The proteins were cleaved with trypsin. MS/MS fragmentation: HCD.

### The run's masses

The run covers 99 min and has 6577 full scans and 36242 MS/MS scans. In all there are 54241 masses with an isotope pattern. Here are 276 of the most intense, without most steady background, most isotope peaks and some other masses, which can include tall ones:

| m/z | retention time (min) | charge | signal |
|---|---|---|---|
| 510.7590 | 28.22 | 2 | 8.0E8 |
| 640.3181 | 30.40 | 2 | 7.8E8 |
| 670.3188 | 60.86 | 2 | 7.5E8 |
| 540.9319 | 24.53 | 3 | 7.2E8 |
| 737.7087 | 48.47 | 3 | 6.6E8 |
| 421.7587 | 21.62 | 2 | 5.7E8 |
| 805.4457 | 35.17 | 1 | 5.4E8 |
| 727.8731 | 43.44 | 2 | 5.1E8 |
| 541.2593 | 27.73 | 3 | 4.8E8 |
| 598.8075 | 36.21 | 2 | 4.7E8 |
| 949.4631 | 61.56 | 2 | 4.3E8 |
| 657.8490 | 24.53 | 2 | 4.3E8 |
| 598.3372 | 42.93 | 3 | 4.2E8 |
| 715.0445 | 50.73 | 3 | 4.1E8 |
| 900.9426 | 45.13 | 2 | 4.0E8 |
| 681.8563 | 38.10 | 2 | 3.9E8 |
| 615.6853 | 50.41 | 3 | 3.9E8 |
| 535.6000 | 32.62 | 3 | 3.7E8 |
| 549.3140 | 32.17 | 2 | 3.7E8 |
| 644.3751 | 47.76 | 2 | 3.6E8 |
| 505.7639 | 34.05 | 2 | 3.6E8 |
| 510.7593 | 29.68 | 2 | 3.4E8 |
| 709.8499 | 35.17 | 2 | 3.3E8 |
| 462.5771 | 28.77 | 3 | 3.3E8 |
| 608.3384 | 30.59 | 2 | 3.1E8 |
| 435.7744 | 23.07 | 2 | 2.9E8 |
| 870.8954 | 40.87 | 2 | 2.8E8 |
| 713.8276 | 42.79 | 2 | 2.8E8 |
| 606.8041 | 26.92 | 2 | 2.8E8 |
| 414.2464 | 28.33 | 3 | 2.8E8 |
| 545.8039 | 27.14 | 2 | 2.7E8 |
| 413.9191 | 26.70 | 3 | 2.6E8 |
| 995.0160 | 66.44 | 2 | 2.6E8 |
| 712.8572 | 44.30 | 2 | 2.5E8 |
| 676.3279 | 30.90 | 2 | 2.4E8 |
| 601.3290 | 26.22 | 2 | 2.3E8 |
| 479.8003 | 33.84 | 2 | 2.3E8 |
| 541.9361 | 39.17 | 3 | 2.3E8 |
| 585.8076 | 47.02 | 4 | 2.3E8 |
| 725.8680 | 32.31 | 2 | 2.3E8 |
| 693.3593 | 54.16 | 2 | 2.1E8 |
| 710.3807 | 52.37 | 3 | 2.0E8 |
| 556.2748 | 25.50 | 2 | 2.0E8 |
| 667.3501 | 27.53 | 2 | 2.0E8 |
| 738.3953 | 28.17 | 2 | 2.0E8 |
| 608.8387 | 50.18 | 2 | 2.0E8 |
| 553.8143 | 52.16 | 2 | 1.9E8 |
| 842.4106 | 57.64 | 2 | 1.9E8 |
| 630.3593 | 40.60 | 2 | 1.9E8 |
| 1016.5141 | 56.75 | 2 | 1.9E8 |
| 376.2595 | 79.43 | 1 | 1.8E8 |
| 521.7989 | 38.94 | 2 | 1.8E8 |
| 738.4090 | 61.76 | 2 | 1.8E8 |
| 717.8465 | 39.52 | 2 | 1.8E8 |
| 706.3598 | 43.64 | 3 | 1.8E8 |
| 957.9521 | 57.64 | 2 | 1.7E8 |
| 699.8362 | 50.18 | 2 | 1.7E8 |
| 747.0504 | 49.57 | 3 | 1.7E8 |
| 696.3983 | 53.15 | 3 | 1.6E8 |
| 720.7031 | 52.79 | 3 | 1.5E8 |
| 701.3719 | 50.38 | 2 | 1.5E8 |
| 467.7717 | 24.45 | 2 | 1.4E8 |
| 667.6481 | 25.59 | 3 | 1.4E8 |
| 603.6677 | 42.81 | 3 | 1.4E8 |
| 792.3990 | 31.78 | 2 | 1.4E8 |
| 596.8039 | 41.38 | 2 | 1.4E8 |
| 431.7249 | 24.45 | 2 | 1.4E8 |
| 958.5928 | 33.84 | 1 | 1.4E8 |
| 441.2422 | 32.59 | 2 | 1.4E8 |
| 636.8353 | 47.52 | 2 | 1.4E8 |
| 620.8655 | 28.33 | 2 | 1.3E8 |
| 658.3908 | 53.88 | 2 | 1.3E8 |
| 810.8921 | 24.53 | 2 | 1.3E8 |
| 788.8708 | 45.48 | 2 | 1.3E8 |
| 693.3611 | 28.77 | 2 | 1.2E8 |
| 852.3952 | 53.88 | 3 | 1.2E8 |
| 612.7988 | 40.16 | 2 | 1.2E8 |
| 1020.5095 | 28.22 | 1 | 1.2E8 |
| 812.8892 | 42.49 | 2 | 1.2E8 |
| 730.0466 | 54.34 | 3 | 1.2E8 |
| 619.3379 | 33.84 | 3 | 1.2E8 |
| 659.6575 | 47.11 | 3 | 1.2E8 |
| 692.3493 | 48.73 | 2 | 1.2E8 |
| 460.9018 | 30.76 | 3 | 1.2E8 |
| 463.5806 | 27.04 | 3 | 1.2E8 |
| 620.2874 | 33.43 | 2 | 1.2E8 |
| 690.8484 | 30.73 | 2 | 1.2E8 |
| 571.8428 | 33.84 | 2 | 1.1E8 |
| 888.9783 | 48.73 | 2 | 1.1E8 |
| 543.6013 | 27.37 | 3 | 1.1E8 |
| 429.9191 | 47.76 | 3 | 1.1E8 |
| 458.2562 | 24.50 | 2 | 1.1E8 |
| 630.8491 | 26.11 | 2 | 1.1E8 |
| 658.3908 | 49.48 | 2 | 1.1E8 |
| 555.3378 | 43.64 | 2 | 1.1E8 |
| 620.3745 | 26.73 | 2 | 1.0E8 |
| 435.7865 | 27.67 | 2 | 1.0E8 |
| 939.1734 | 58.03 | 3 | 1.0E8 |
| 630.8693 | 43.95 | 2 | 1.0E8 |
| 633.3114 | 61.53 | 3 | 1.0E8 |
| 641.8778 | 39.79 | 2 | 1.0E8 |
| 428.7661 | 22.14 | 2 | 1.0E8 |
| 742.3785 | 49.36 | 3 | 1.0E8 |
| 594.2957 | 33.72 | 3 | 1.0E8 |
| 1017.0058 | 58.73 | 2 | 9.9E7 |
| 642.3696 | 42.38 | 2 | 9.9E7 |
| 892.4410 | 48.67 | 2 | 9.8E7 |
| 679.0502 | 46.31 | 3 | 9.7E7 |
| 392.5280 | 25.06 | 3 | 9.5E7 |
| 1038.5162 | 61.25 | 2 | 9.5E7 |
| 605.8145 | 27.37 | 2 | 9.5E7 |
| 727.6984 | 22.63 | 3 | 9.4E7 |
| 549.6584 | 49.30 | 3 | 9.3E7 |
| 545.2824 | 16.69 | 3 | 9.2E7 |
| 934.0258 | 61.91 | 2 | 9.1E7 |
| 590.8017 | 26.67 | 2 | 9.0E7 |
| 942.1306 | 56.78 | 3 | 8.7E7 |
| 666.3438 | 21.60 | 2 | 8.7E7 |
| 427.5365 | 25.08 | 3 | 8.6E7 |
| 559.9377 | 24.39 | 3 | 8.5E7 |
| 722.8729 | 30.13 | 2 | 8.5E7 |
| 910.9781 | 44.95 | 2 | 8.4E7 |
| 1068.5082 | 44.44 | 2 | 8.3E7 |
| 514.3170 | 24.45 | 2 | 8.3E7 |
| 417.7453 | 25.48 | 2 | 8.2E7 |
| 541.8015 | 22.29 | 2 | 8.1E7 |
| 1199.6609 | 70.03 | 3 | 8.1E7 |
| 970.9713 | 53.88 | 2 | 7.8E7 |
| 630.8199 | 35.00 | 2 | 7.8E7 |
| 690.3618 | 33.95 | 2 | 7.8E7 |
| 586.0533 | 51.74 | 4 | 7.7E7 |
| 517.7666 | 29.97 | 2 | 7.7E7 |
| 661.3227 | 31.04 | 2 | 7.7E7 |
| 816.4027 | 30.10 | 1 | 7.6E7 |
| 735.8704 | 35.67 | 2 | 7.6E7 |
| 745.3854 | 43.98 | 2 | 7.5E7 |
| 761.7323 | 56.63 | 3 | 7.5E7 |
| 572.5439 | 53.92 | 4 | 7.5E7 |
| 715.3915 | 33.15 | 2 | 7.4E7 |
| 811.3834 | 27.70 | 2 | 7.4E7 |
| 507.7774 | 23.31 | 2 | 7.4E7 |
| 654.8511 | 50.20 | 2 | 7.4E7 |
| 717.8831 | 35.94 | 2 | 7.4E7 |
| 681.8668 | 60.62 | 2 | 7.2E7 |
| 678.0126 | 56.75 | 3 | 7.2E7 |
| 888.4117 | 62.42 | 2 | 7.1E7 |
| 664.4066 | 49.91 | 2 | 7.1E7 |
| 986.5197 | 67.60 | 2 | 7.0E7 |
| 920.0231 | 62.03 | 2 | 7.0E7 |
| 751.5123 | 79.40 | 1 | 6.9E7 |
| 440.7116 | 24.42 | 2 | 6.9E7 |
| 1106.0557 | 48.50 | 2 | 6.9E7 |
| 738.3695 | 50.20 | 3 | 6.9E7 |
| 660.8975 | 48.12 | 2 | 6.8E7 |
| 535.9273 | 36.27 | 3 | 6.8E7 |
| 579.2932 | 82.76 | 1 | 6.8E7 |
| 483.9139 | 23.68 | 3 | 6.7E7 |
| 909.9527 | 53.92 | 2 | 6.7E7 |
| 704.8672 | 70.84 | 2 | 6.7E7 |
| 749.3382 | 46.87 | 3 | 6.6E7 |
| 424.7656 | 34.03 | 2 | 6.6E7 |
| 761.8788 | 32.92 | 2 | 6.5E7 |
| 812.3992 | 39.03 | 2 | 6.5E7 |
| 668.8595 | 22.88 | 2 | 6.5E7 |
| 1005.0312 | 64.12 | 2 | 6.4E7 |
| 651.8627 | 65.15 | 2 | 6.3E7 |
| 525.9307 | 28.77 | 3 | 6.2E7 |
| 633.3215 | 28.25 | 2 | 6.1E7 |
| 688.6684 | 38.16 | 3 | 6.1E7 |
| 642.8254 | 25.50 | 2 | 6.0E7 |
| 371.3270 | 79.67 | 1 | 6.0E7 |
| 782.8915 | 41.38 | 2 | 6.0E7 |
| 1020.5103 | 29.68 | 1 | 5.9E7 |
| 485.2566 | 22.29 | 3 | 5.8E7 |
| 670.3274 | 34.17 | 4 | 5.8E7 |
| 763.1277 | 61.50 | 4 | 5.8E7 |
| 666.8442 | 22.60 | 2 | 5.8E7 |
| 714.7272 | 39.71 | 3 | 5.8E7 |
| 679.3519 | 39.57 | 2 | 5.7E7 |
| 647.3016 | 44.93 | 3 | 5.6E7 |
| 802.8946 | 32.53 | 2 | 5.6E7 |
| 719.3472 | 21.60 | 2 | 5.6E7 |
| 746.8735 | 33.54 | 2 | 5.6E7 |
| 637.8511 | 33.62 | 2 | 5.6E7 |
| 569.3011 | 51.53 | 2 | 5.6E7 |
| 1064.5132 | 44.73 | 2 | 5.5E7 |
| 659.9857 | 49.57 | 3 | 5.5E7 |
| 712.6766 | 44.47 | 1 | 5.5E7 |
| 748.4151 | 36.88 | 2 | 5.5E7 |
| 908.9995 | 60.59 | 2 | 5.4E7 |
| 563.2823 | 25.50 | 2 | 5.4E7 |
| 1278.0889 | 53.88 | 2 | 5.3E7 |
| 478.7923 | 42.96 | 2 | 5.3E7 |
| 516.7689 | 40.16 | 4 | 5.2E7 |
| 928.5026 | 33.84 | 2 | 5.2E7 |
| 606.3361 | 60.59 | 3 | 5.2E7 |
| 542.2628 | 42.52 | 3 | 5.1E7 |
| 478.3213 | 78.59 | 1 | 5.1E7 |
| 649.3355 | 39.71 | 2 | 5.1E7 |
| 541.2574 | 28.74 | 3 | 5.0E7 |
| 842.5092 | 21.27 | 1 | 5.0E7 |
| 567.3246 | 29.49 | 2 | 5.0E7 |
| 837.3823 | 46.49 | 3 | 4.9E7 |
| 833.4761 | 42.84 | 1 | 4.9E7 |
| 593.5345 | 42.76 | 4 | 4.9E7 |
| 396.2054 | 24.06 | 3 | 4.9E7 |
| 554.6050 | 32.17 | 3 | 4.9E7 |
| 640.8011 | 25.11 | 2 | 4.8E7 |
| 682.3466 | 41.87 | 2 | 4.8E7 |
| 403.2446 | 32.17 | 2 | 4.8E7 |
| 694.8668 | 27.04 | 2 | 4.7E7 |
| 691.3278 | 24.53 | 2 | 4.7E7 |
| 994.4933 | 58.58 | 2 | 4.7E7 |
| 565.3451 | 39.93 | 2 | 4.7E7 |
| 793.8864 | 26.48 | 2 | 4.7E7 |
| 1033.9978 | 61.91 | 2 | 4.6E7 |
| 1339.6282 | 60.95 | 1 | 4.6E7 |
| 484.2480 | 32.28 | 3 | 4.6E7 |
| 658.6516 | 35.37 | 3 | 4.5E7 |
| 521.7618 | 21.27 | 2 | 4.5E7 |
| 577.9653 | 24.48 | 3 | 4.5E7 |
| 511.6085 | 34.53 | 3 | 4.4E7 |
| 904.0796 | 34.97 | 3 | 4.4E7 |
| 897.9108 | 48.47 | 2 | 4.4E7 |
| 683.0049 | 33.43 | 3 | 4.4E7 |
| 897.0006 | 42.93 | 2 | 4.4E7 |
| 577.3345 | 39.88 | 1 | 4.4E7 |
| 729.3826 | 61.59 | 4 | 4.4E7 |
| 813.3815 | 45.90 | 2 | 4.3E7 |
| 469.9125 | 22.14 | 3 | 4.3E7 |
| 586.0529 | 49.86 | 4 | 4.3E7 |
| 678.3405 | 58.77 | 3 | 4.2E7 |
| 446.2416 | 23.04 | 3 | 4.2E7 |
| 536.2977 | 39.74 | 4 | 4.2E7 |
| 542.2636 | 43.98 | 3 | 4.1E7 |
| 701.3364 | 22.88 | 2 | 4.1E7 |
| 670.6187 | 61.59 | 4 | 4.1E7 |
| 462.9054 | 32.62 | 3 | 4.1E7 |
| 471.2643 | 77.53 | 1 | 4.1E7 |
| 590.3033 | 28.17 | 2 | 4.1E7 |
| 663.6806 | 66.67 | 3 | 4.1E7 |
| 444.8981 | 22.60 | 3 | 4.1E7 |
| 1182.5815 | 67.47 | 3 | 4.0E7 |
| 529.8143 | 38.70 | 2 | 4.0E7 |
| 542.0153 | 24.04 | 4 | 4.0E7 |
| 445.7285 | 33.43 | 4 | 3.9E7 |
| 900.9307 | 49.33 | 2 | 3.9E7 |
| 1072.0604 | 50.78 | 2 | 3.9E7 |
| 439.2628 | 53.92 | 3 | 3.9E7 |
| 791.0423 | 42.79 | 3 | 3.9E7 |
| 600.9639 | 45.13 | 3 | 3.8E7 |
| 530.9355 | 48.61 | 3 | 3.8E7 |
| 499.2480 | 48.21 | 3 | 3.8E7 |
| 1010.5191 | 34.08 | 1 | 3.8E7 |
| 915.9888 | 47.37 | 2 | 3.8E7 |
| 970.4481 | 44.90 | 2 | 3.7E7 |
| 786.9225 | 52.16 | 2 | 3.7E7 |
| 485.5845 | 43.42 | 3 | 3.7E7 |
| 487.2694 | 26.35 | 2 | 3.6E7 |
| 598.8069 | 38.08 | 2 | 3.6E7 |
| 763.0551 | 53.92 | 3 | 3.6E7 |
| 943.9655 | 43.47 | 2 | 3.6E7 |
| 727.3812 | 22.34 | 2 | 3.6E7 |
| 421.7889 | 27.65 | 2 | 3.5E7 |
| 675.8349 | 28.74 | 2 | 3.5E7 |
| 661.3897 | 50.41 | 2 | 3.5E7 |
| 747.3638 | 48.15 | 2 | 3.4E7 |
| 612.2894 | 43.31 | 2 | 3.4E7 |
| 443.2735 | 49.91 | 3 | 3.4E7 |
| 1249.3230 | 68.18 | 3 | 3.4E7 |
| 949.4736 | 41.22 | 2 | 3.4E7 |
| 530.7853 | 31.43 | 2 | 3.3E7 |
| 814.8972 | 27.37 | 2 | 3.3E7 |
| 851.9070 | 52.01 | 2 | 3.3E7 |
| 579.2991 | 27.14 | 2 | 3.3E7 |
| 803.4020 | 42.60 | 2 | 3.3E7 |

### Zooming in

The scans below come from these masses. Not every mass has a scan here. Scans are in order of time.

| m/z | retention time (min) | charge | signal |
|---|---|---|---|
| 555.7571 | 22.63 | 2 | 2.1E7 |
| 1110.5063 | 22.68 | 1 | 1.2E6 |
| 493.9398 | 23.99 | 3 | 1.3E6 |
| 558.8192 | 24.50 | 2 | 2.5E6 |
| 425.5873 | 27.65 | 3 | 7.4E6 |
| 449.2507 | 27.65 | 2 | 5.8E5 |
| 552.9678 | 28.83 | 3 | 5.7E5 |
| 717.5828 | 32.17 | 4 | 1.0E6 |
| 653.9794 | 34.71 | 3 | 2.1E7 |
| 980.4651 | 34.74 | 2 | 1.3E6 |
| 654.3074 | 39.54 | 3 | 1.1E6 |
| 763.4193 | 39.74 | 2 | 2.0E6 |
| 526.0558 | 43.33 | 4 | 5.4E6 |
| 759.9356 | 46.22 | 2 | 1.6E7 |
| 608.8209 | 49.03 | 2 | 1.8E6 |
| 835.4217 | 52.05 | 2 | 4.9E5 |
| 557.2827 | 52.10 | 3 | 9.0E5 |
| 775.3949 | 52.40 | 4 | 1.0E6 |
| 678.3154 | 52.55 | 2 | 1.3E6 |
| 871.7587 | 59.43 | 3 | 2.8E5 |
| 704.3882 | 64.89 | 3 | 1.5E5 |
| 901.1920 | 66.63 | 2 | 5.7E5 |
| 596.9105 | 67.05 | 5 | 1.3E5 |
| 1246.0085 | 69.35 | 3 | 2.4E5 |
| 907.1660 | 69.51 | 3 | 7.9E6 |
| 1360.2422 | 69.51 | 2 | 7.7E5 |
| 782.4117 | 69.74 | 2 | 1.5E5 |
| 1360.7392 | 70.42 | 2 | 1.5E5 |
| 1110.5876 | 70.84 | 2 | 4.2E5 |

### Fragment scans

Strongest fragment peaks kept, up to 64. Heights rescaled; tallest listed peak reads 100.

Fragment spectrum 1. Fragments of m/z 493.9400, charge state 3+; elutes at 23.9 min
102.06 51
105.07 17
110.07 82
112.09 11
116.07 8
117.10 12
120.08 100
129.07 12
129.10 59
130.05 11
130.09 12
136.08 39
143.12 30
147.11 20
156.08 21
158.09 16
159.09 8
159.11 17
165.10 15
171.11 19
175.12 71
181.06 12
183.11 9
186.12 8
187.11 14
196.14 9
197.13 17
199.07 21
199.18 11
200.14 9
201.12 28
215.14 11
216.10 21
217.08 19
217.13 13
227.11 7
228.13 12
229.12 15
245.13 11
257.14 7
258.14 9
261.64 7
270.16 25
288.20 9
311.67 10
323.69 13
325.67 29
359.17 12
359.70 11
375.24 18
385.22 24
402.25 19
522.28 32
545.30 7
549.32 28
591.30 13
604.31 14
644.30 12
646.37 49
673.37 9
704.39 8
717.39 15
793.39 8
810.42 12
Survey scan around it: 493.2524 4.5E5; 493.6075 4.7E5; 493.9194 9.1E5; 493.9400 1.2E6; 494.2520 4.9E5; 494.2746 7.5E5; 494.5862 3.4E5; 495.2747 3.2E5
Identified fragments:
175.12,y1 +R
375.24,y3 +LS
604.31,y5 +ND
717.39,y6 +L
385.22,b3 +RVE
522.28,b4 +H
261.64,b4++
325.67,b5++ +Q
158.09,y1-NH3
245.13,y2-NH3
120.08,b2-NH3++
102.06,imm. E
110.07,imm. H
112.09,imm. R-NH3
Candidate sequences:
1. RVEHQLLNDLSR (almost certain)

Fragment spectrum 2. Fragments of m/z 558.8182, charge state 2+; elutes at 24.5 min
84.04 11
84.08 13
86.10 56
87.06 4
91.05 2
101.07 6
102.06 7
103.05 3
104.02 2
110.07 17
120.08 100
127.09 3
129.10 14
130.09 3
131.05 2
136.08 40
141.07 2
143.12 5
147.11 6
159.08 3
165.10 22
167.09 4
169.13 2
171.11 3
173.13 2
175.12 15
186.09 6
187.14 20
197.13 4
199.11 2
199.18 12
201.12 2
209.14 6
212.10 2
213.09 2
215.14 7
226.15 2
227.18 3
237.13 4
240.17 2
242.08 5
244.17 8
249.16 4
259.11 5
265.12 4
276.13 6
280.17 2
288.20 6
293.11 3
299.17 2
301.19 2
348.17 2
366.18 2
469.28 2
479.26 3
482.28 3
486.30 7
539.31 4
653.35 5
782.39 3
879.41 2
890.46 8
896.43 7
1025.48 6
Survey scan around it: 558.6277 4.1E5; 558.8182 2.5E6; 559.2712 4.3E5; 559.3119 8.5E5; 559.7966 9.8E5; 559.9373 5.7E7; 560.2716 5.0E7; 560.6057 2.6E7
Identified fragments:
175.12,y1 +R
288.20,y2 +L
486.30,y4 +PT
890.46,y8
227.18,b2 +LL
469.28,y4-NH3
299.17,y5-H2O++
199.18,a2
84.04,imm. E-H2O
86.10,imm. L/I
102.06,imm. E
Candidate sequences:
1. LLSSTEPTLR (highly likely)

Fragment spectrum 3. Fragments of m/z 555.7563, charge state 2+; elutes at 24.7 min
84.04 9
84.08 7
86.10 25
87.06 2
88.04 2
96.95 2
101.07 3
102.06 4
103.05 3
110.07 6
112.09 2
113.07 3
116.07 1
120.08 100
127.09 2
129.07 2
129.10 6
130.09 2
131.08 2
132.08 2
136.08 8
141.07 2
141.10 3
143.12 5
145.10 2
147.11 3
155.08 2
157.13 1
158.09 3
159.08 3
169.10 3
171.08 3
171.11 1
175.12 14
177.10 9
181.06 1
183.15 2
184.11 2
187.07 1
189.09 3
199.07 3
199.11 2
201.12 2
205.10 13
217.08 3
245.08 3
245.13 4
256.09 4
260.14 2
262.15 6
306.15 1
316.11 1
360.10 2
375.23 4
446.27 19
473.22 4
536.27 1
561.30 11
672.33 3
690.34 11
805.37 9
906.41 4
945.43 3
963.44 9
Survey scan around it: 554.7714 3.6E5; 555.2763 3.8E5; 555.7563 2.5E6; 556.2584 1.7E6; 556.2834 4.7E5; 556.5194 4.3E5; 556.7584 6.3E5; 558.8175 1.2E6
Identified fragments:
175.12,y1 +R
262.15,y2 +S
375.23,y3 +L
446.27,y4 +A
561.30,y5 +D
690.34,y6 +E
805.37,y7 +D
906.41,y8 +T
963.44,y9 +G
205.10,b2 +FG
306.15,b3 +T
158.09,y1-NH3
245.13,y2-NH3
672.33,y6-H2O
945.43,y9-H2O
473.22,y9-H2O++
177.10,a2
131.08,int(GT-CO)
141.07,int(GT-H2O)
159.08,int(GT)
187.07,int(DA)
189.09,int(TD-CO)
199.07,int(TD-H2O)
201.12,int(LS)
217.08,int(TD)
245.08,int(DE)
316.11,int(EDA)
360.10,int(DED)
84.04,imm. E-H2O
86.10,imm. L/I
88.04,imm. D
102.06,imm. E
112.09,imm. R-NH3
120.08,imm. F
Candidate sequences:
1. FGTDEDALSR (almost certain)

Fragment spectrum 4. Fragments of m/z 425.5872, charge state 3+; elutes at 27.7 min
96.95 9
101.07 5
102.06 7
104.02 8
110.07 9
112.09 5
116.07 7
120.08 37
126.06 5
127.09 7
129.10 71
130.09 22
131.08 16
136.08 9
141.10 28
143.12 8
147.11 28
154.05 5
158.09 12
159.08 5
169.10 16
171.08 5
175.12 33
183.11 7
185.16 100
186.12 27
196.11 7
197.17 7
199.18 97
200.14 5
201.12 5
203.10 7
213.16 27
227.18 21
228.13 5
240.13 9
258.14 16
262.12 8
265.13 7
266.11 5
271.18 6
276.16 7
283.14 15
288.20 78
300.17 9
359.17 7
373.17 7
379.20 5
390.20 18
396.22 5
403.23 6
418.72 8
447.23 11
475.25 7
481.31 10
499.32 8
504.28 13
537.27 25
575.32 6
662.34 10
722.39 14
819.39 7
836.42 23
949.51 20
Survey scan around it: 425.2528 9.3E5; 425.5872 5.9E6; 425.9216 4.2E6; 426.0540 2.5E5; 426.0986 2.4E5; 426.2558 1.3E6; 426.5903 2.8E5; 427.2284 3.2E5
Identified fragments:
147.11,y1 +K
276.16,y2 +E
390.20,y3 +N
537.27,y4 +F
722.39,y5 +K[Carbamidomethyl]
836.42,y6 +N
418.72,y6++
949.51,y7 +L
475.25,y7++
213.16,b2 +VL
129.10,y1-H2O
130.09,y1-NH3
258.14,y2-H2O
373.17,y3-NH3
819.39,y6-NH3
185.16,a2
447.23,int(NK[Carbamidomethyl]F)
102.06,imm. E
120.08,imm. F
Candidate sequences:
1. VLILNK[Carbamidomethyl]FNEK (highly likely)

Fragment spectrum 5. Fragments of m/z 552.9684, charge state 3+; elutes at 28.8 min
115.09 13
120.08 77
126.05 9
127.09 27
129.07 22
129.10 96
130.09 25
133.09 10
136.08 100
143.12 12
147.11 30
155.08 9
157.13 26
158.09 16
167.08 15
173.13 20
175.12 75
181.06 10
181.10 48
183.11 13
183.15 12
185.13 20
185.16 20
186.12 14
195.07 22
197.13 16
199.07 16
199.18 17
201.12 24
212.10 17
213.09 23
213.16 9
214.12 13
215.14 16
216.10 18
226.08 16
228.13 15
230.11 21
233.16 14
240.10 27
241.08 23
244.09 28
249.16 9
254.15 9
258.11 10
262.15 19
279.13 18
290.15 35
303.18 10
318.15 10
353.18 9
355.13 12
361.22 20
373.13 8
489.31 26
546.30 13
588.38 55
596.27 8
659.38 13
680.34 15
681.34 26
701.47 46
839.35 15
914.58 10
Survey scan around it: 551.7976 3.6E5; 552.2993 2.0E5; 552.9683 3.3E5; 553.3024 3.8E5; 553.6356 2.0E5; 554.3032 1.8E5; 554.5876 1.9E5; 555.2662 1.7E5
Identified fragments:
175.12,y1 +R
262.15,y2 +S
361.22,y3 +V
489.31,y4 +K
588.38,y5 +V
701.47,y6 +I
914.58,y8 +NV
258.11,b2 +QE
158.09,y1-NH3
240.10,b2-H2O
241.08,b2-NH3
353.18,b3-H2O
596.27,b5-H2O
839.35,b7-H2O
230.11,a2
355.13,int(NEE-H2O)
373.13,int(NEE)
Candidate sequences:
1. QEINEENVIVKVSR (almost certain)

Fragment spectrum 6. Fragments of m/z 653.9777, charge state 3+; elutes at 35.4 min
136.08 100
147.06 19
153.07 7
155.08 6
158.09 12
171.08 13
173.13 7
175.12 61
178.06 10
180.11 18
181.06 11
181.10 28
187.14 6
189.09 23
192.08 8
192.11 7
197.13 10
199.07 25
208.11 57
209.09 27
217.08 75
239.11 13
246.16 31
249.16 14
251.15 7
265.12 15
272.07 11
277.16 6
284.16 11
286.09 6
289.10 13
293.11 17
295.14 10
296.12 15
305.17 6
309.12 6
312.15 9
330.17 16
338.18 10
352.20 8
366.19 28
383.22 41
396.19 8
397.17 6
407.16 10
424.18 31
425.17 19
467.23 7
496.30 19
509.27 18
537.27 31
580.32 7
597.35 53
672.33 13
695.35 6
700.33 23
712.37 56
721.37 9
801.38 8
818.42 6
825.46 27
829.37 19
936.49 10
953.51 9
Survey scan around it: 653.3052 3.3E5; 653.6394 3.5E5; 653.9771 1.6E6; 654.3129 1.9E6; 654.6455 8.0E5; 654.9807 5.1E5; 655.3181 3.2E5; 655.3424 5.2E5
Identified fragments:
175.12,y1 +R
246.16,y2 +A
383.22,y3 +H
192.11,y3++
496.30,y4 +I
597.35,y5 +T
712.37,y6 +D
825.46,y7 +L
953.51,y8 +Q
158.09,y1-NH3
366.19,y3-NH3
580.32,y5-NH3
695.35,y6-NH3
936.49,y8-NH3
208.11,b2-H2O
209.09,b2-NH3
295.14,b3-H2O
296.12,b3-NH3
424.18,b4-H2O
425.17,b4-NH3
537.27,b5-H2O
700.33,b6-H2O
829.37,b7-H2O
189.09,int(SE-CO)
199.07,int(SE-H2O)
217.08,int(SE)
249.16,int(LY-CO)
251.15,int(IH)
265.12,int(YE-CO)
277.16,int(LY)
289.10,int(C[Carbamidomethyl]Q)
293.11,int(YE)
312.15,int(SEL-H2O)
330.17,int(SEL)
352.20,int(TIH)
467.23,int(DTIH)
136.08,imm. Y
Candidate sequences:
1. QPSELYEC[Carbamidomethyl]QLDTIHAR (almost certain)

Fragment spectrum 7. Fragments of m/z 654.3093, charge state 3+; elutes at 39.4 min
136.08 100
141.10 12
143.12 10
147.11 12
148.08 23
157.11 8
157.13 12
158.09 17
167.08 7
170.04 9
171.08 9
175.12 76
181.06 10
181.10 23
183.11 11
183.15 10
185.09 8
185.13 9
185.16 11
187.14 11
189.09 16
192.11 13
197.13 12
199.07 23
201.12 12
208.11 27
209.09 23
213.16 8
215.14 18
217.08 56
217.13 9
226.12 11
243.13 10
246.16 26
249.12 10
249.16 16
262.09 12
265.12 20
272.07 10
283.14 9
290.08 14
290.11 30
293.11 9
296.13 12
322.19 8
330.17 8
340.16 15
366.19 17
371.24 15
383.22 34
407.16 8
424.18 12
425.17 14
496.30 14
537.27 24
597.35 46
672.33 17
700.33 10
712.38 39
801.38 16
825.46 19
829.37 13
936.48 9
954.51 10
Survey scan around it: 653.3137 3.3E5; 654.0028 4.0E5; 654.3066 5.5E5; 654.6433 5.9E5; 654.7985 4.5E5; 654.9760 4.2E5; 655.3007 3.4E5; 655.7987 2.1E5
Against scan 6, this peptide measures about 0.99 Da heavier. Shared peaks include that scan's y1, y2, y3, y3++, y4, y5, y6 and y7. Shifted by that mass: scan 6's y8 to 954.51.
Identified fragments:
175.12,y1 +R
246.16,y2 +A
383.22,y3 +H
192.11,y3++
496.30,y4 +I
597.35,y5 +T
712.38,y6 +D
825.46,y7 +L
954.51,y8 +Q[Deamidated]
226.12,b2 +QP
157.11,y1-H2O
158.09,y1-NH3
366.19,y3-NH3
208.11,b2-H2O
209.09,b2-NH3
296.13,b3-NH3
424.18,b4-H2O
425.17,b4-NH3
537.27,b5-H2O
700.33,b6-H2O
829.37,b7-H2O
167.08,int(PS-H2O)
185.09,int(PS)
187.14,int(TI-CO)
189.09,int(SE-CO)
197.13,int(TI-H2O)
199.07,int(SE-H2O)
215.14,int(TI)
217.08,int(SE)
243.13,int(EL)
262.09,int(EC[Carbamidomethyl]-CO)
265.12,int(YE-CO)
272.07,int(EC[Carbamidomethyl]-H2O)
290.08,int(EC[Carbamidomethyl])
293.11,int(YE)
322.19,int(IHA)
330.17,int(SEL)
136.08,imm. Y
Candidate sequences:
1. QPSELYEC[Carbamidomethyl]Q[Deamidated]LDTIHAR (more likely than not)
2. QPSELYEC[Carbamidomethyl]QLDTIHAR selected as M+1 (less likely)

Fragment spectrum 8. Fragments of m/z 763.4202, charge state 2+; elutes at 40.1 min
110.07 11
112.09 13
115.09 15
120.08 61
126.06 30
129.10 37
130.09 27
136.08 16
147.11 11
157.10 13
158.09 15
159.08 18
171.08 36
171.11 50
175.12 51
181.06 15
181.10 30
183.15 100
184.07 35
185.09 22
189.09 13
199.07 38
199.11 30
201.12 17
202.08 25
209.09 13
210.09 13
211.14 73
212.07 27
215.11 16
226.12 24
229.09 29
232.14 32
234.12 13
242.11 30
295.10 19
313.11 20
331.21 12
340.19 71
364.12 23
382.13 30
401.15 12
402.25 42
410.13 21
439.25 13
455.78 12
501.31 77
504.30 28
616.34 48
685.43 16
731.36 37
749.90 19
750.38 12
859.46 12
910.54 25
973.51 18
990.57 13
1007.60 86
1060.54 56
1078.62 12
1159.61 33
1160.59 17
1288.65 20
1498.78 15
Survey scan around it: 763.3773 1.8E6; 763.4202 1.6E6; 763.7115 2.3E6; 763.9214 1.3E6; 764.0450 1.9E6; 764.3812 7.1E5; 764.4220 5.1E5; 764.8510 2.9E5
Identified fragments:
175.12,y1 +R
232.14,y2 +G
402.25,y4 +GL
685.43,y7 +GLL
910.54,y9 +PQ
455.78,y9++
1007.60,y10 +P
504.30,y10++
158.09,y1-NH3
215.11,y2-NH3
990.57,y10-NH3
185.09,b2-H2O
242.11,b3-H2O
112.09,imm. R-NH3
Candidate sequences:
1. TTGTSAPPQGLLGLGR (highly likely)
Apparently also in the isolation window: ESNNFPTPLEVSNKDDVAVGR, 3+, precursor 763.38. Ions: y3 331.21, y5 501.31, y6 616.34, y7 731.36, y8 859.46, y9 973.51, y10 1060.54, y11 1159.61, y12 1288.65, y14 1498.78

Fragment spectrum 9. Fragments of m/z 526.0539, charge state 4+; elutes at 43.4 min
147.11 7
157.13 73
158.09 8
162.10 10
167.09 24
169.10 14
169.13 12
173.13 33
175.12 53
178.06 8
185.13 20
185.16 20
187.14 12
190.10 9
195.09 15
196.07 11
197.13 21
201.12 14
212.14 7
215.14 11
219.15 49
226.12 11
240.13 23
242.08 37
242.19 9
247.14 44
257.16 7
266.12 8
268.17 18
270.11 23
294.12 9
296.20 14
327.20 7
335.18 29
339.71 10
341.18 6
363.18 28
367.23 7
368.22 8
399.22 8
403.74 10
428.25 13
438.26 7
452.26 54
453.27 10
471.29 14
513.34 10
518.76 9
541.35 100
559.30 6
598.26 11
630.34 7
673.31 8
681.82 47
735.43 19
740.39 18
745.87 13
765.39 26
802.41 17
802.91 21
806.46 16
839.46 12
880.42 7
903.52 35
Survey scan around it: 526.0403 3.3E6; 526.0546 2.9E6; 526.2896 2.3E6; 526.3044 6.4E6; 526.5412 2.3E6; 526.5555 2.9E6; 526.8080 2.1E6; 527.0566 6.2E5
Identified fragments:
175.12,y1 +R
541.35,y5
339.71,y6++ +H
735.43,y7 +G
368.22,y7++
806.46,y8 +A
403.74,y8++
903.52,y9 +P
452.26,y9++
257.16,b2 +[Carbamidomethyl]-AK
471.29,b4 +LT
740.39,b7 +PGD
839.46,b8 +V
158.09,y1-NH3
240.13,b2-NH3
226.12,int(PAG)
266.12,int(AGH)
268.17,int(PVA)
270.11,int(PGD)
363.18,int(PAGH)
367.23,int(PVAV)
559.30,int(PAGHPV)
Candidate sequences:
1. [Carbamidomethyl]-AKLTPGDVFVIPAGHPVAVR (about even)
2. AK[Carbamidomethyl]LTPGDVFVIPAGHPVAVR (less likely)

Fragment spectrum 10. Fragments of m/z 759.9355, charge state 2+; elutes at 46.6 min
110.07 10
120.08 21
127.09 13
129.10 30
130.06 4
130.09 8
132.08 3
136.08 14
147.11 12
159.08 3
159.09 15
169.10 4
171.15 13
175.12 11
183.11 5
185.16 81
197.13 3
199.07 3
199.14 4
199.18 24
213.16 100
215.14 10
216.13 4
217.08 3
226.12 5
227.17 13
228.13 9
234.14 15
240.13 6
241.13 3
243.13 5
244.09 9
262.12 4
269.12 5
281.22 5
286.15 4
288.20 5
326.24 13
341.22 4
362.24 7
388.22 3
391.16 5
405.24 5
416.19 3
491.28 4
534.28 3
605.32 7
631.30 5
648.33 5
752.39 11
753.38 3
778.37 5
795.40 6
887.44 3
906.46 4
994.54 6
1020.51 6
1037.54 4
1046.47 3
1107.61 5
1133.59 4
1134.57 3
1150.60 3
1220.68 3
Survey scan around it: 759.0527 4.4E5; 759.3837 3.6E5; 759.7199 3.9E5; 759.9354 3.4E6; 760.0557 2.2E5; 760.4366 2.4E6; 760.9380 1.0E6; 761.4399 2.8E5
Identified fragments: none made
Candidate sequences: no reliable match

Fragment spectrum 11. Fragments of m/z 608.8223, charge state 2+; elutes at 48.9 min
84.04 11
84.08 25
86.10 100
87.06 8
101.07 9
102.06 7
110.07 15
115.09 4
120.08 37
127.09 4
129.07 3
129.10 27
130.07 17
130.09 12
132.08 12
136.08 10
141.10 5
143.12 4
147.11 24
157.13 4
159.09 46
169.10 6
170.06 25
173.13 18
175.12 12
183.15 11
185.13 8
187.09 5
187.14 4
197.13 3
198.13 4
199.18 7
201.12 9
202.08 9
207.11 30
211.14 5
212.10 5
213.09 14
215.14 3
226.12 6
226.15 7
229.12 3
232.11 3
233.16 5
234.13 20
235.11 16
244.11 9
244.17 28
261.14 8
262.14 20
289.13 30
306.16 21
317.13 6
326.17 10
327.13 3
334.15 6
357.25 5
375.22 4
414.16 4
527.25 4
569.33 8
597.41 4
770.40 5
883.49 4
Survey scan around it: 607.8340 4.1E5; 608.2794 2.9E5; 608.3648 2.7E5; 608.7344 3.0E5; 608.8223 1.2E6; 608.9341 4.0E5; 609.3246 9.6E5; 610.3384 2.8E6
Identified fragments:
147.11,y1 +K
244.17,y2 +P
357.25,y3 +L
569.33,y5 +PD
770.40,y7 +SN
883.49,y8 +I
334.15,b2 +WF
129.10,y1-H2O
130.09,y1-NH3
226.15,y2-H2O
306.16,a2
326.17,int(PDL)
327.13,int(NPD)
414.16,int(SNPD)
84.08,imm. K-NH3
86.10,imm. L/I
87.06,imm. N
120.08,imm. F
159.09,imm. W
Candidate sequences:
1. WFISNPDLPK (almost certain)

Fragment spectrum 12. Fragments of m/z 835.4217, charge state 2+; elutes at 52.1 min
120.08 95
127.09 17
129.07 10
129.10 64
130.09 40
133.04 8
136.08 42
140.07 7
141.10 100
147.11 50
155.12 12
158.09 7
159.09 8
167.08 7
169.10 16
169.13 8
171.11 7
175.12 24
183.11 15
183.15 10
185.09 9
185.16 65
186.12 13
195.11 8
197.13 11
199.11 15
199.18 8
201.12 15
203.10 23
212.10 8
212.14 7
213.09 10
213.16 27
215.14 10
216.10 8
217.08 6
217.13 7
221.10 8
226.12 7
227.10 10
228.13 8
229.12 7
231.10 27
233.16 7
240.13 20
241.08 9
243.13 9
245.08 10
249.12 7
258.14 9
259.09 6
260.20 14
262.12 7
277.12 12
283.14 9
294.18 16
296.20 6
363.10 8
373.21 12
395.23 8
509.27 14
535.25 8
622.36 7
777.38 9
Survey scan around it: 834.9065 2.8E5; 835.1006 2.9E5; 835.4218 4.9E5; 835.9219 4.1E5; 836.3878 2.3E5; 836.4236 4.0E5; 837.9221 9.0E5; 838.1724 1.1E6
Identified fragments:
147.11,y1 +K
260.20,y2 +L
535.25,b4
777.38,b6 +EL
129.10,y1-H2O
130.09,y1-NH3
240.13,b2-NH3
120.08,imm. F
136.08,imm. Y
Candidate sequences:
1. K[Carbamidomethyl]AYDELFEEDLLK (less likely)

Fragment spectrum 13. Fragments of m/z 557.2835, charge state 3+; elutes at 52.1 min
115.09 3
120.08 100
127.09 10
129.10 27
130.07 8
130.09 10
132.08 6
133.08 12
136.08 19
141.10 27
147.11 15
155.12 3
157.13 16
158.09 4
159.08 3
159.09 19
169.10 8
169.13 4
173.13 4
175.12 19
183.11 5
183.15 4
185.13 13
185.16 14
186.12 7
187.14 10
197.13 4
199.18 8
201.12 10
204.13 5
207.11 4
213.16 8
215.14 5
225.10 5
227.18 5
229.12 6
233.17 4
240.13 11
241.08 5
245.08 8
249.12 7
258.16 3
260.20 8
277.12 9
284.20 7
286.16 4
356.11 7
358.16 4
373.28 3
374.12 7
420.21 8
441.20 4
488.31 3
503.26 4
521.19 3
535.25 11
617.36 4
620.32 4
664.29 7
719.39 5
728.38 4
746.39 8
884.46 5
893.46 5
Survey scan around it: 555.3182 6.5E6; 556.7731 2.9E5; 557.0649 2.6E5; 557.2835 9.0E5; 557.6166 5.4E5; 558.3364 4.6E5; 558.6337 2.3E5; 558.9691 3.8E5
Identified fragments:
147.11,y1 +K
260.20,y2 +L
373.28,y3 +L
187.14,y3++
488.31,y4 +D
746.39,y6 +EE
893.46,y7 +F
186.12,b1 +[Carbamidomethyl]-K
535.25,b4 +AYD
664.29,b5 +E
129.10,y1-H2O
130.09,y1-NH3
728.38,y6-H2O
240.13,b2-NH3
120.08,b2-H2O++
356.11,int(EED-H2O)
358.16,int(DEL)
374.12,int(EED)
521.19,int(FEED)
136.08,imm. Y
Candidate sequences:
1. [Carbamidomethyl]-KAYDELFEEDLLK (about even)
2. K[Carbamidomethyl]AYDELFEEDLLK (less likely)

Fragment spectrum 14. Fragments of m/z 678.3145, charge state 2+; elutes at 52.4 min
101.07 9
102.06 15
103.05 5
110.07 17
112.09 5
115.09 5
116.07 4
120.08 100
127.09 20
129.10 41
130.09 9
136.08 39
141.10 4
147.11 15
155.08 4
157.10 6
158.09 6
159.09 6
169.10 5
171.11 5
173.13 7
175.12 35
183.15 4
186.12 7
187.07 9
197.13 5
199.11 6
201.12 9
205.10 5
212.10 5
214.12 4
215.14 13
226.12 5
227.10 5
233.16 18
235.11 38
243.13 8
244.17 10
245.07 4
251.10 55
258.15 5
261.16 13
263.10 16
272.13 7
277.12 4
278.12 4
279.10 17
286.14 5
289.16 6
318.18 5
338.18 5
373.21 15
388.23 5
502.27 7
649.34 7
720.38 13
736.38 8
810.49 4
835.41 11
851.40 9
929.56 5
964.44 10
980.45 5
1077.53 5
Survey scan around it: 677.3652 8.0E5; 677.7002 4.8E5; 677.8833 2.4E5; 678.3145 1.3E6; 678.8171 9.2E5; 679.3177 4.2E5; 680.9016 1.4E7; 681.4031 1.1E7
Identified fragments:
175.12,y1 +R
289.16,y2 +N
388.23,y3 +V
502.27,y4 +N
649.34,y5 +F
720.38,y6 +A
835.41,y7 +D
964.44,y8 +E
1077.53,y9 +L
279.10,b2 +DY
158.09,y1-NH3
272.13,y2-NH3
251.10,a2
186.12,int(NV-CO)
187.07,int(DA)
214.12,int(NV)
215.14,int(LE-CO)
243.13,int(LE)
245.07,int(ED)
102.06,imm. E
112.09,imm. R-NH3
120.08,imm. F
136.08,imm. Y
Candidate sequences:
1. DYLEDAFNVNR (almost certain)

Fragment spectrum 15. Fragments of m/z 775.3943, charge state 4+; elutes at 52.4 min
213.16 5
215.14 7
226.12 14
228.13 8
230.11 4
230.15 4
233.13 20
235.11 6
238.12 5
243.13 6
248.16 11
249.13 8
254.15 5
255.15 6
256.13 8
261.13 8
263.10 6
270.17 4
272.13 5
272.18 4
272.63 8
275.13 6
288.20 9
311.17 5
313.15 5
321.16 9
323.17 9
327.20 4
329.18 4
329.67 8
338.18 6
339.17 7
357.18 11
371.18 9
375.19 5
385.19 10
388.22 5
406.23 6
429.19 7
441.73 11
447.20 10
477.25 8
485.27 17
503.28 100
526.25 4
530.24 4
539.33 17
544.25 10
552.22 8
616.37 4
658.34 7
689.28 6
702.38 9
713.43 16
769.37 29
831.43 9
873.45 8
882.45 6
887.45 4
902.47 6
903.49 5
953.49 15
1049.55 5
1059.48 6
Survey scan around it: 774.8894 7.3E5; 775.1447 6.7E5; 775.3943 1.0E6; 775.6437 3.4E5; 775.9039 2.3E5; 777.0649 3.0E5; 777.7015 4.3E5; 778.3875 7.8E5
Identified fragments:
248.16,y2 +TK
406.23,y4 +GT
503.28,y5 +P
616.37,y6 +I
713.43,y7 +P
873.45,y8 +C[Carbamidomethyl]
447.20,b4
544.25,b5 +P
272.63,b5++
321.16,b6++ +P
769.37,b7 +Q
385.19,b7++
882.45,b8 +L
441.73,b8++
953.49,b9 +A
477.25,b9++
230.15,y2-H2O
388.22,y4-H2O
485.27,y5-H2O
429.19,b4-H2O
526.25,b5-H2O
1049.55,b10-NH3
226.12,int(PQ)
238.12,int(PGT-H2O)
256.13,int(PGT)
275.13,int(HH)
323.17,int(PPQ)
357.18,int(PGTT)
371.18,int(C[Carbamidomethyl]PI)
Candidate sequences:
1. KGC[Carbamidomethyl]TPPQLALAWLHHQGNDVC[Carbamidomethyl]PIPGTTK selected as M+2 (highly likely)

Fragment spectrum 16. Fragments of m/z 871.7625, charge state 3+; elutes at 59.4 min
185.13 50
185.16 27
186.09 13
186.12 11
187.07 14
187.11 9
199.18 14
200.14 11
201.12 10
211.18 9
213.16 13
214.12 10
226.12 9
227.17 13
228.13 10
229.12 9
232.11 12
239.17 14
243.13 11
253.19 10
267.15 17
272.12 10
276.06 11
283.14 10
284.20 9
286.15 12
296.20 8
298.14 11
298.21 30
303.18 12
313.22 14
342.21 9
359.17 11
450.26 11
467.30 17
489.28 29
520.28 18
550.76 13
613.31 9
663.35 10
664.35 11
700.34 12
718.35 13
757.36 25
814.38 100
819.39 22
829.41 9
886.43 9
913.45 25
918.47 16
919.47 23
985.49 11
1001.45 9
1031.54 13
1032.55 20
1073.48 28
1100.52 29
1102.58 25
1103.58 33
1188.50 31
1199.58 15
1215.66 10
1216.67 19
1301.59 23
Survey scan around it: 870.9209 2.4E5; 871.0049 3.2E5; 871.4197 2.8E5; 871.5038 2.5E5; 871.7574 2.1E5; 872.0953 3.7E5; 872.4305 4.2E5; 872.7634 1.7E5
Identified fragments:
303.18,y2 +QR
613.31,y4 +YF
700.34,y5 +S
757.36,y6 +G
814.38,y7 +G
913.45,y8 +V
1073.48,y9 +C[Carbamidomethyl]
1188.50,y10 +D
1301.59,y11 +L
829.41,b8
886.43,b9 +G
985.49,b10 +V
1100.52,b11 +D
550.76,b11++
1199.58,b12 +V
286.15,y2-NH3
214.12,int(VGG)
272.12,int(GVD)
Candidate sequences:
1. VKEETGGQGVDVILDC[Carbamidomethyl]VGGSYFQR (almost certain)

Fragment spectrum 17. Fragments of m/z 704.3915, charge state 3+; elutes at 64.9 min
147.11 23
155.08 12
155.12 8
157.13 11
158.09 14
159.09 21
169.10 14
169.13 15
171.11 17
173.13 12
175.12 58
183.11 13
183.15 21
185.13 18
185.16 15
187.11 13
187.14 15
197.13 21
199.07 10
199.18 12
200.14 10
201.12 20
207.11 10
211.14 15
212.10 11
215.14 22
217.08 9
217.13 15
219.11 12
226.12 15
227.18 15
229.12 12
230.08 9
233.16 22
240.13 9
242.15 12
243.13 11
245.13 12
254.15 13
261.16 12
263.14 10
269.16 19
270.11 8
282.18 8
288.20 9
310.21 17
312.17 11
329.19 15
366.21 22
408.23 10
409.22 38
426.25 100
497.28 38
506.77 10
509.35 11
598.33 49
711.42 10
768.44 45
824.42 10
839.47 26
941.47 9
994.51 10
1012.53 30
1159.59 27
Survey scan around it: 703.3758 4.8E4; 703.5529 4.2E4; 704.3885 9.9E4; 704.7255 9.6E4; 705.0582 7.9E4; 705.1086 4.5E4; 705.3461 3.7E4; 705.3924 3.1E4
Identified fragments:
175.12,y1 +R
329.19,y3 +PG
426.25,y4 +P
497.28,y5 +A
598.33,y6 +T
711.42,y7 +L
768.44,y8 +G
839.47,y9 +A
217.08,b2 +ES
1012.53,b10
506.77,b10++
1159.59,b11 +F
158.09,y1-NH3
312.17,y3-NH3
408.23,y4-H2O
409.22,y4-NH3
199.07,b2-H2O
824.42,b8-H2O
994.51,b10-H2O
155.08,int(PG)
157.13,int(IA-CO)
169.10,int(AP)
171.11,int(VA)
183.15,int(PI-CO)
185.13,int(IA)
187.14,int(LT-CO)
197.13,int(LT-H2O)
211.14,int(PI)
215.14,int(LT)
219.11,int(AF)
233.16,int(FI-CO)
242.15,int(IAG)
261.16,int(FI)
310.21,int(PIV)
Candidate sequences:
1. ESGTEKPIVAFIAGLTAPPGR (almost certain)

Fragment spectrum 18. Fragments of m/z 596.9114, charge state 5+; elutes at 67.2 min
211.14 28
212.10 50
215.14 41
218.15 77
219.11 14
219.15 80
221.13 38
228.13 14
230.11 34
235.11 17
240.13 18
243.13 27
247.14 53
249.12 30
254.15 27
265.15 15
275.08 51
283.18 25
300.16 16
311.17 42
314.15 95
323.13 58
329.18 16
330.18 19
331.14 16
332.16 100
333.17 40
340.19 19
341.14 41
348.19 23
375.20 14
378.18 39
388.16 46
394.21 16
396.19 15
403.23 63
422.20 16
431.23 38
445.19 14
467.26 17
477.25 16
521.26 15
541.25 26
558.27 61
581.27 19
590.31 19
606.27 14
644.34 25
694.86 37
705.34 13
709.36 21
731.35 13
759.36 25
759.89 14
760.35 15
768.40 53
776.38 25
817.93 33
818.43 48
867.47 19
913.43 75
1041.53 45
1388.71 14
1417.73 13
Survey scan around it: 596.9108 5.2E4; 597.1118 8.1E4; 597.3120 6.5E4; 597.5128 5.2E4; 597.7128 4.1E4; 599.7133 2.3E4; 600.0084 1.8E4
Identified fragments:
218.15,y2 +AK
590.31,y5 +EKD
913.43,y8 +GHE
1041.53,y9 +K
521.26,y9++
644.34,y11++ +FV
1388.71,y12 +T
694.86,y12++
768.40,y13++ +F
817.93,y14++ +V
867.47,y15++ +V
331.14,b3 +AVC[Carbamidomethyl]
445.19,b4 +N
558.27,b5 +L
705.34,b6 +F
776.38,b7 +A
1417.73,b26++
759.89,y13-NH3++
541.25,b5-NH3
759.36,b7-NH3
212.10,int(GAT-H2O)
230.11,int(GAT)
300.16,int(LEG)
329.18,int(GATV)
330.18,int(VFT-H2O)
348.19,int(VFT)
375.20,int(NLF)
378.18,int(FTF-H2O)
388.16,int(C[Carbamidomethyl]NL)
396.19,int(FTF)
818.43,y14++ isotope
Candidate sequences:
1. AVC[Carbamidomethyl]NLFALEGATVVFTFVKGHEEKDAK (almost certain)

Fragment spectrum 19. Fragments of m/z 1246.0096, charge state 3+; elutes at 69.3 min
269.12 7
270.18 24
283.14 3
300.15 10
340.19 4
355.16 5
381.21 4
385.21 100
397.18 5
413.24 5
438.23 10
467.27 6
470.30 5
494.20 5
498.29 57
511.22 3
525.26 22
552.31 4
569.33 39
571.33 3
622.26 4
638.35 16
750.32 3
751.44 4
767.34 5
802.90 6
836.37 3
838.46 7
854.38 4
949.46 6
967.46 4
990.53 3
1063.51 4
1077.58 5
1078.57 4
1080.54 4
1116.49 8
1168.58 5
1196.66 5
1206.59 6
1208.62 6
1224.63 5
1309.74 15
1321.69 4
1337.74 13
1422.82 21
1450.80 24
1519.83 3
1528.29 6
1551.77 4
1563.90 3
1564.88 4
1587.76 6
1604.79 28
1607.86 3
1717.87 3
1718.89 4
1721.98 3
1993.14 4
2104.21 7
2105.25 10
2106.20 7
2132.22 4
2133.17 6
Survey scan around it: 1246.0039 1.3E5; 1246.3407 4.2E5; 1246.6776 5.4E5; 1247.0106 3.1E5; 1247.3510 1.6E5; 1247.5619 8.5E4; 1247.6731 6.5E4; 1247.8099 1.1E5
Identified fragments:
381.21,y3 +FSK
438.23,y4 +G
525.26,y5 +S
638.35,y6 +L
751.44,y7 +I
838.46,y8 +S
1208.62,y11 +NQQ
1604.79,y15
802.90,y15++
1717.87,y16 +L
270.18,b2 +[Carbamidomethyl]-VL
385.21,b3 +D
498.29,b4 +L
569.33,b5 +A
2132.22,b19
1587.76,y15-NH3
470.30,a4
269.12,int(PGN)
283.14,int(PGQ)
300.15,int(DLA)
397.18,int(PGNQ)
413.24,int(LDLA)
467.27,int(PVNR)
511.22,int(PGNQN)
1718.89,y16 isotope
Candidate sequences:
1. [Carbamidomethyl]-VLDLAIPVNRPGQIQSFLLPGNQNQQSILSGFSK (about even)

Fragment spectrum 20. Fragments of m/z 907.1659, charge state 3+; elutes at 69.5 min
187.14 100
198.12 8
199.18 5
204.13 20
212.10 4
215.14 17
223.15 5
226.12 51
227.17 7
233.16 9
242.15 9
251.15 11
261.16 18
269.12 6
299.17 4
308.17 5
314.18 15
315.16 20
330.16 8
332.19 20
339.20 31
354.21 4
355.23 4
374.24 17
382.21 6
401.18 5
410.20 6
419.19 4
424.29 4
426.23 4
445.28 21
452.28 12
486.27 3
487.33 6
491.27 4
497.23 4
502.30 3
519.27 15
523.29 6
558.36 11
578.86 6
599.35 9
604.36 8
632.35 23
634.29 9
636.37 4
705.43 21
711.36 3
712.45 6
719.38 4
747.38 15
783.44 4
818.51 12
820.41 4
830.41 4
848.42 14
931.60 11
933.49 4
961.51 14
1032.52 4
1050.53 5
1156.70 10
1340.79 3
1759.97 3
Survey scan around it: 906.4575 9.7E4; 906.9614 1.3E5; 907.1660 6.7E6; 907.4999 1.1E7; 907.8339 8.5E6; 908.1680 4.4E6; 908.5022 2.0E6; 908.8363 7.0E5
Identified fragments:
204.13,y2 +GK
332.19,y3 +Q
445.28,y4 +I
558.36,y5 +I
705.43,y6 +F
818.51,y7 +I
931.60,y8 +L
1156.70,y10 +PQ
578.86,y10++
1340.79,y12 +PS
215.14,b2 +TI
330.16,b3 +D
711.36,b7
848.42,b8 +H
961.51,b9 +L
314.18,y3-H2O
315.16,y3-NH3
830.41,b8-H2O
187.14,a2
198.12,int(PQ-CO)
199.18,int(LI-CO)
212.10,int(PN)
223.15,int(LH-CO)
226.12,int(PQ)
227.17,int(LI)
233.16,int(IF-CO)
242.15,int(QL)
251.15,int(LH)
261.16,int(IF)
269.12,int(PNG)
299.17,int(IQG)
308.17,int(GLH)
339.20,int(PQL)
355.23,int(QLI)
374.24,int(LIF)
382.21,int(PNGL)
419.19,int(PSFS)
426.23,int(SPQL)
452.28,int(PQLI)
487.33,int(LIFI)
502.30,int(QLIF)
519.27,int(PNGLH)
523.29,int(PSPQL)
599.35,int(PQLIF)
632.35,int(PNGLHL)
636.37,int(PSPQLI)
Candidate sequences:
1. TIDPNGLHLPSFSPSPQLIFIIQGK (almost certain)

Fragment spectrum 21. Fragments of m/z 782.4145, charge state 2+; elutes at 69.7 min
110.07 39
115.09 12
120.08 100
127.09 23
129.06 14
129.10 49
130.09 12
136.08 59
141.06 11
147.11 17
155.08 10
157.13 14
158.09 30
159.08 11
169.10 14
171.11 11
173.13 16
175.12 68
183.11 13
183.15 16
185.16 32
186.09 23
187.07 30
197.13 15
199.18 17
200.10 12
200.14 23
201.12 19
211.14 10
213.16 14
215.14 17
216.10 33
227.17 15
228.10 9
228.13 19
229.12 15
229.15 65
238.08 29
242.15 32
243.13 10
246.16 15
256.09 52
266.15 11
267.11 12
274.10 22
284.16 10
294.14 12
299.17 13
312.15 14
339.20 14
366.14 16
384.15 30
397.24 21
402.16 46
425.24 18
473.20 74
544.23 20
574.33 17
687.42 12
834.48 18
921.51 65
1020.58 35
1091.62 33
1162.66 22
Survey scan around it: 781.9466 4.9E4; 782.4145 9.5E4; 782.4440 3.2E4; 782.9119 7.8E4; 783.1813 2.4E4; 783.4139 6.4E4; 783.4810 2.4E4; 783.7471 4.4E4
Identified fragments:
175.12,y1 +R
246.16,y2 +A
574.33,y5 +TNL
687.42,y6 +L
834.48,y7 +F
921.51,y8 +S
1020.58,y9 +V
1091.62,y10 +A
1162.66,y11 +A
187.07,b2 +[Acetyl]-GS
274.10,b3 +S
402.16,b4 +Q
473.20,b5 +A
544.23,b6 +A
158.09,y1-NH3
256.09,b3-H2O
384.15,b4-H2O
159.08,a2
171.11,int(AV)
197.13,int(LT-H2O)
200.10,int(QA)
200.14,int(NL-CO)
215.14,int(LT)
216.10,int(SQ)
228.13,int(NL)
242.15,int(AAV)
299.17,int(NLA)
120.08,imm. F
Candidate sequences:
1. [Acetyl]-GSSQAAVSFLTNLAR (highly likely)

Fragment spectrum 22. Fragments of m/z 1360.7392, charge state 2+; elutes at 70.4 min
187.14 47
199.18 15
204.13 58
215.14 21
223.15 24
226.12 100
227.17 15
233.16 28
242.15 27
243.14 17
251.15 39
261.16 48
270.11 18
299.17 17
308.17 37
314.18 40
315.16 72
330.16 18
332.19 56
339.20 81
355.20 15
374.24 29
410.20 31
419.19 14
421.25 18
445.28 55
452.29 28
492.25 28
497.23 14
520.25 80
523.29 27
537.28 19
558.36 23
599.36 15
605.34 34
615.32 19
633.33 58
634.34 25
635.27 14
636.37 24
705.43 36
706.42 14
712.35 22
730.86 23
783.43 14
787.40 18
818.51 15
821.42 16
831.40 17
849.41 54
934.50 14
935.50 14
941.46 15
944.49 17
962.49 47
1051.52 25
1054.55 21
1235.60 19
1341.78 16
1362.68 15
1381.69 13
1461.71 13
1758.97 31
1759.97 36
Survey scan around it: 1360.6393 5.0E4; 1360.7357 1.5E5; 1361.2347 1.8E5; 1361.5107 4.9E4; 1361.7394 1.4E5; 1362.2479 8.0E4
Compared with scan 20, this peptide measures about 0.99 Da heavier. The peaks in common include that scan's b2, b3, y2, y3, y4, y5, y6 and y7. Moved by the same mass: that scan's b7 to 712.35, b8 to 849.41, b9 to 962.49.
Identified fragments:
204.13,y2 +GK
332.19,y3 +Q
445.28,y4 +I
558.36,y5 +I
705.43,y6 +F
818.51,y7 +I
1758.97,y16
215.14,b2 +TI
330.16,b3 +D
712.35,b7
849.41,b8 +H
962.49,b9 +L
831.40,b16++
314.18,y3-H2O
315.16,y3-NH3
187.14,a2
934.50,a9
270.11,int(PN[Deamidated]G)
299.17,int(IQG)
308.17,int(GLH)
339.20,int(PQL)
374.24,int(LIF)
410.20,int(PSPQ)
419.19,int(PSFS)
421.25,int(GLHL)
452.29,int(PQLI)
520.25,int(PN[Deamidated]GLH)
523.29,int(PSPQL)
599.36,int(PQLIF)
633.33,int(PN[Deamidated]GLHL)
636.37,int(PSPQLI)
935.50,a9 isotope
1759.97,y16 isotope
Candidate sequences:
1. TIDPN[Deamidated]GLHLPSFSPSPQLIFIIQGK (highly likely)

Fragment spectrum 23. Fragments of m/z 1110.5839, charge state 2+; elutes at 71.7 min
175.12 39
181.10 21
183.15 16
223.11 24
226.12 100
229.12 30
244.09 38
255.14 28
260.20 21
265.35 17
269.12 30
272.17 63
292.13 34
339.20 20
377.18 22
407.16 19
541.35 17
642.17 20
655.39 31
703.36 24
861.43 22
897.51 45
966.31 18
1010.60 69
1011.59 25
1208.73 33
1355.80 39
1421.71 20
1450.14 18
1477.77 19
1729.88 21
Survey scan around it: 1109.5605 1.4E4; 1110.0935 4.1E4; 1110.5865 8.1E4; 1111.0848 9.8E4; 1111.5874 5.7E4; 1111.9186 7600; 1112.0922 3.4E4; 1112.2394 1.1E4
Identified fragments:
175.12,y1 +R
272.17,y2 +P
541.35,y5 +GVI
655.39,y6 +N
897.51,y8 +LE
1010.60,y9 +L
1208.73,y11 +VV
1355.80,y12 +F
255.14,y2-NH3
407.16,int(YQD)
Candidate sequences:
1. LSYQDEEFVVLLENGVIPR (highly likely)

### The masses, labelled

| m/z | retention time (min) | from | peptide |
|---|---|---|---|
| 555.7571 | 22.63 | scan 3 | FGTDEDALSR |
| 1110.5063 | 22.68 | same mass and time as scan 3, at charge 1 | FGTDEDALSR |
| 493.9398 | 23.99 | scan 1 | RVEHQLLNDLSR |
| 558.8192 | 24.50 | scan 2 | LLSSTEPTLR |
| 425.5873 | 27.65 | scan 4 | VLILNK[Carbamidomethyl]FNEK |
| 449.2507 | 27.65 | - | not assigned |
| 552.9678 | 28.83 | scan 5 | QEINEENVIVKVSR |
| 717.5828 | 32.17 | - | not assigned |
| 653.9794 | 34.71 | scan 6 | QPSELYEC[Carbamidomethyl]QLDTIHAR |
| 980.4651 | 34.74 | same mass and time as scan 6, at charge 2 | QPSELYEC[Carbamidomethyl]QLDTIHAR |
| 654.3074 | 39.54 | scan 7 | QPSELYEC[Carbamidomethyl]Q[Deamidated]LDTIHAR (uncertain) |
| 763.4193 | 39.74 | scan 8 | TTGTSAPPQGLLGLGR |
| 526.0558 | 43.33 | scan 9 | [Carbamidomethyl]-AKLTPGDVFVIPAGHPVAVR (only a guess) |
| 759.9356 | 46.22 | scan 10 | not assigned |
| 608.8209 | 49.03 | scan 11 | WFISNPDLPK |
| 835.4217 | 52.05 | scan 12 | K[Carbamidomethyl]AYDELFEEDLLK (only a guess) |
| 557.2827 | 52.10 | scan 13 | [Carbamidomethyl]-KAYDELFEEDLLK (only a guess) |
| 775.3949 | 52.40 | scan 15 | KGC[Carbamidomethyl]TPPQLALAWLHHQGNDVC[Carbamidomethyl]PIPGTTK selected as M+2 |
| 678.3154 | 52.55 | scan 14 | DYLEDAFNVNR |
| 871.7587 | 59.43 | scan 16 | VKEETGGQGVDVILDC[Carbamidomethyl]VGGSYFQR |
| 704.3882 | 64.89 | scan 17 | ESGTEKPIVAFIAGLTAPPGR |
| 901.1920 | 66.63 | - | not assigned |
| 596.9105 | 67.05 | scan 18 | AVC[Carbamidomethyl]NLFALEGATVVFTFVKGHEEKDAK |
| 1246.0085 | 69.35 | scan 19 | [Carbamidomethyl]-VLDLAIPVNRPGQIQSFLLPGNQNQQSILSGFSK (only a guess) |
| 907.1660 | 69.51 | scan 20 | TIDPNGLHLPSFSPSPQLIFIIQGK |
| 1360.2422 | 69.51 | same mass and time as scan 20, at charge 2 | TIDPNGLHLPSFSPSPQLIFIIQGK |
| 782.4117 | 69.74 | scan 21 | [Acetyl]-GSSQAAVSFLTNLAR |
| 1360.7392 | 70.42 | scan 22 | TIDPN[Deamidated]GLHLPSFSPSPQLIFIIQGK |
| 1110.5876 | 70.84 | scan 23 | LSYQDEEFVVLLENGVIPR |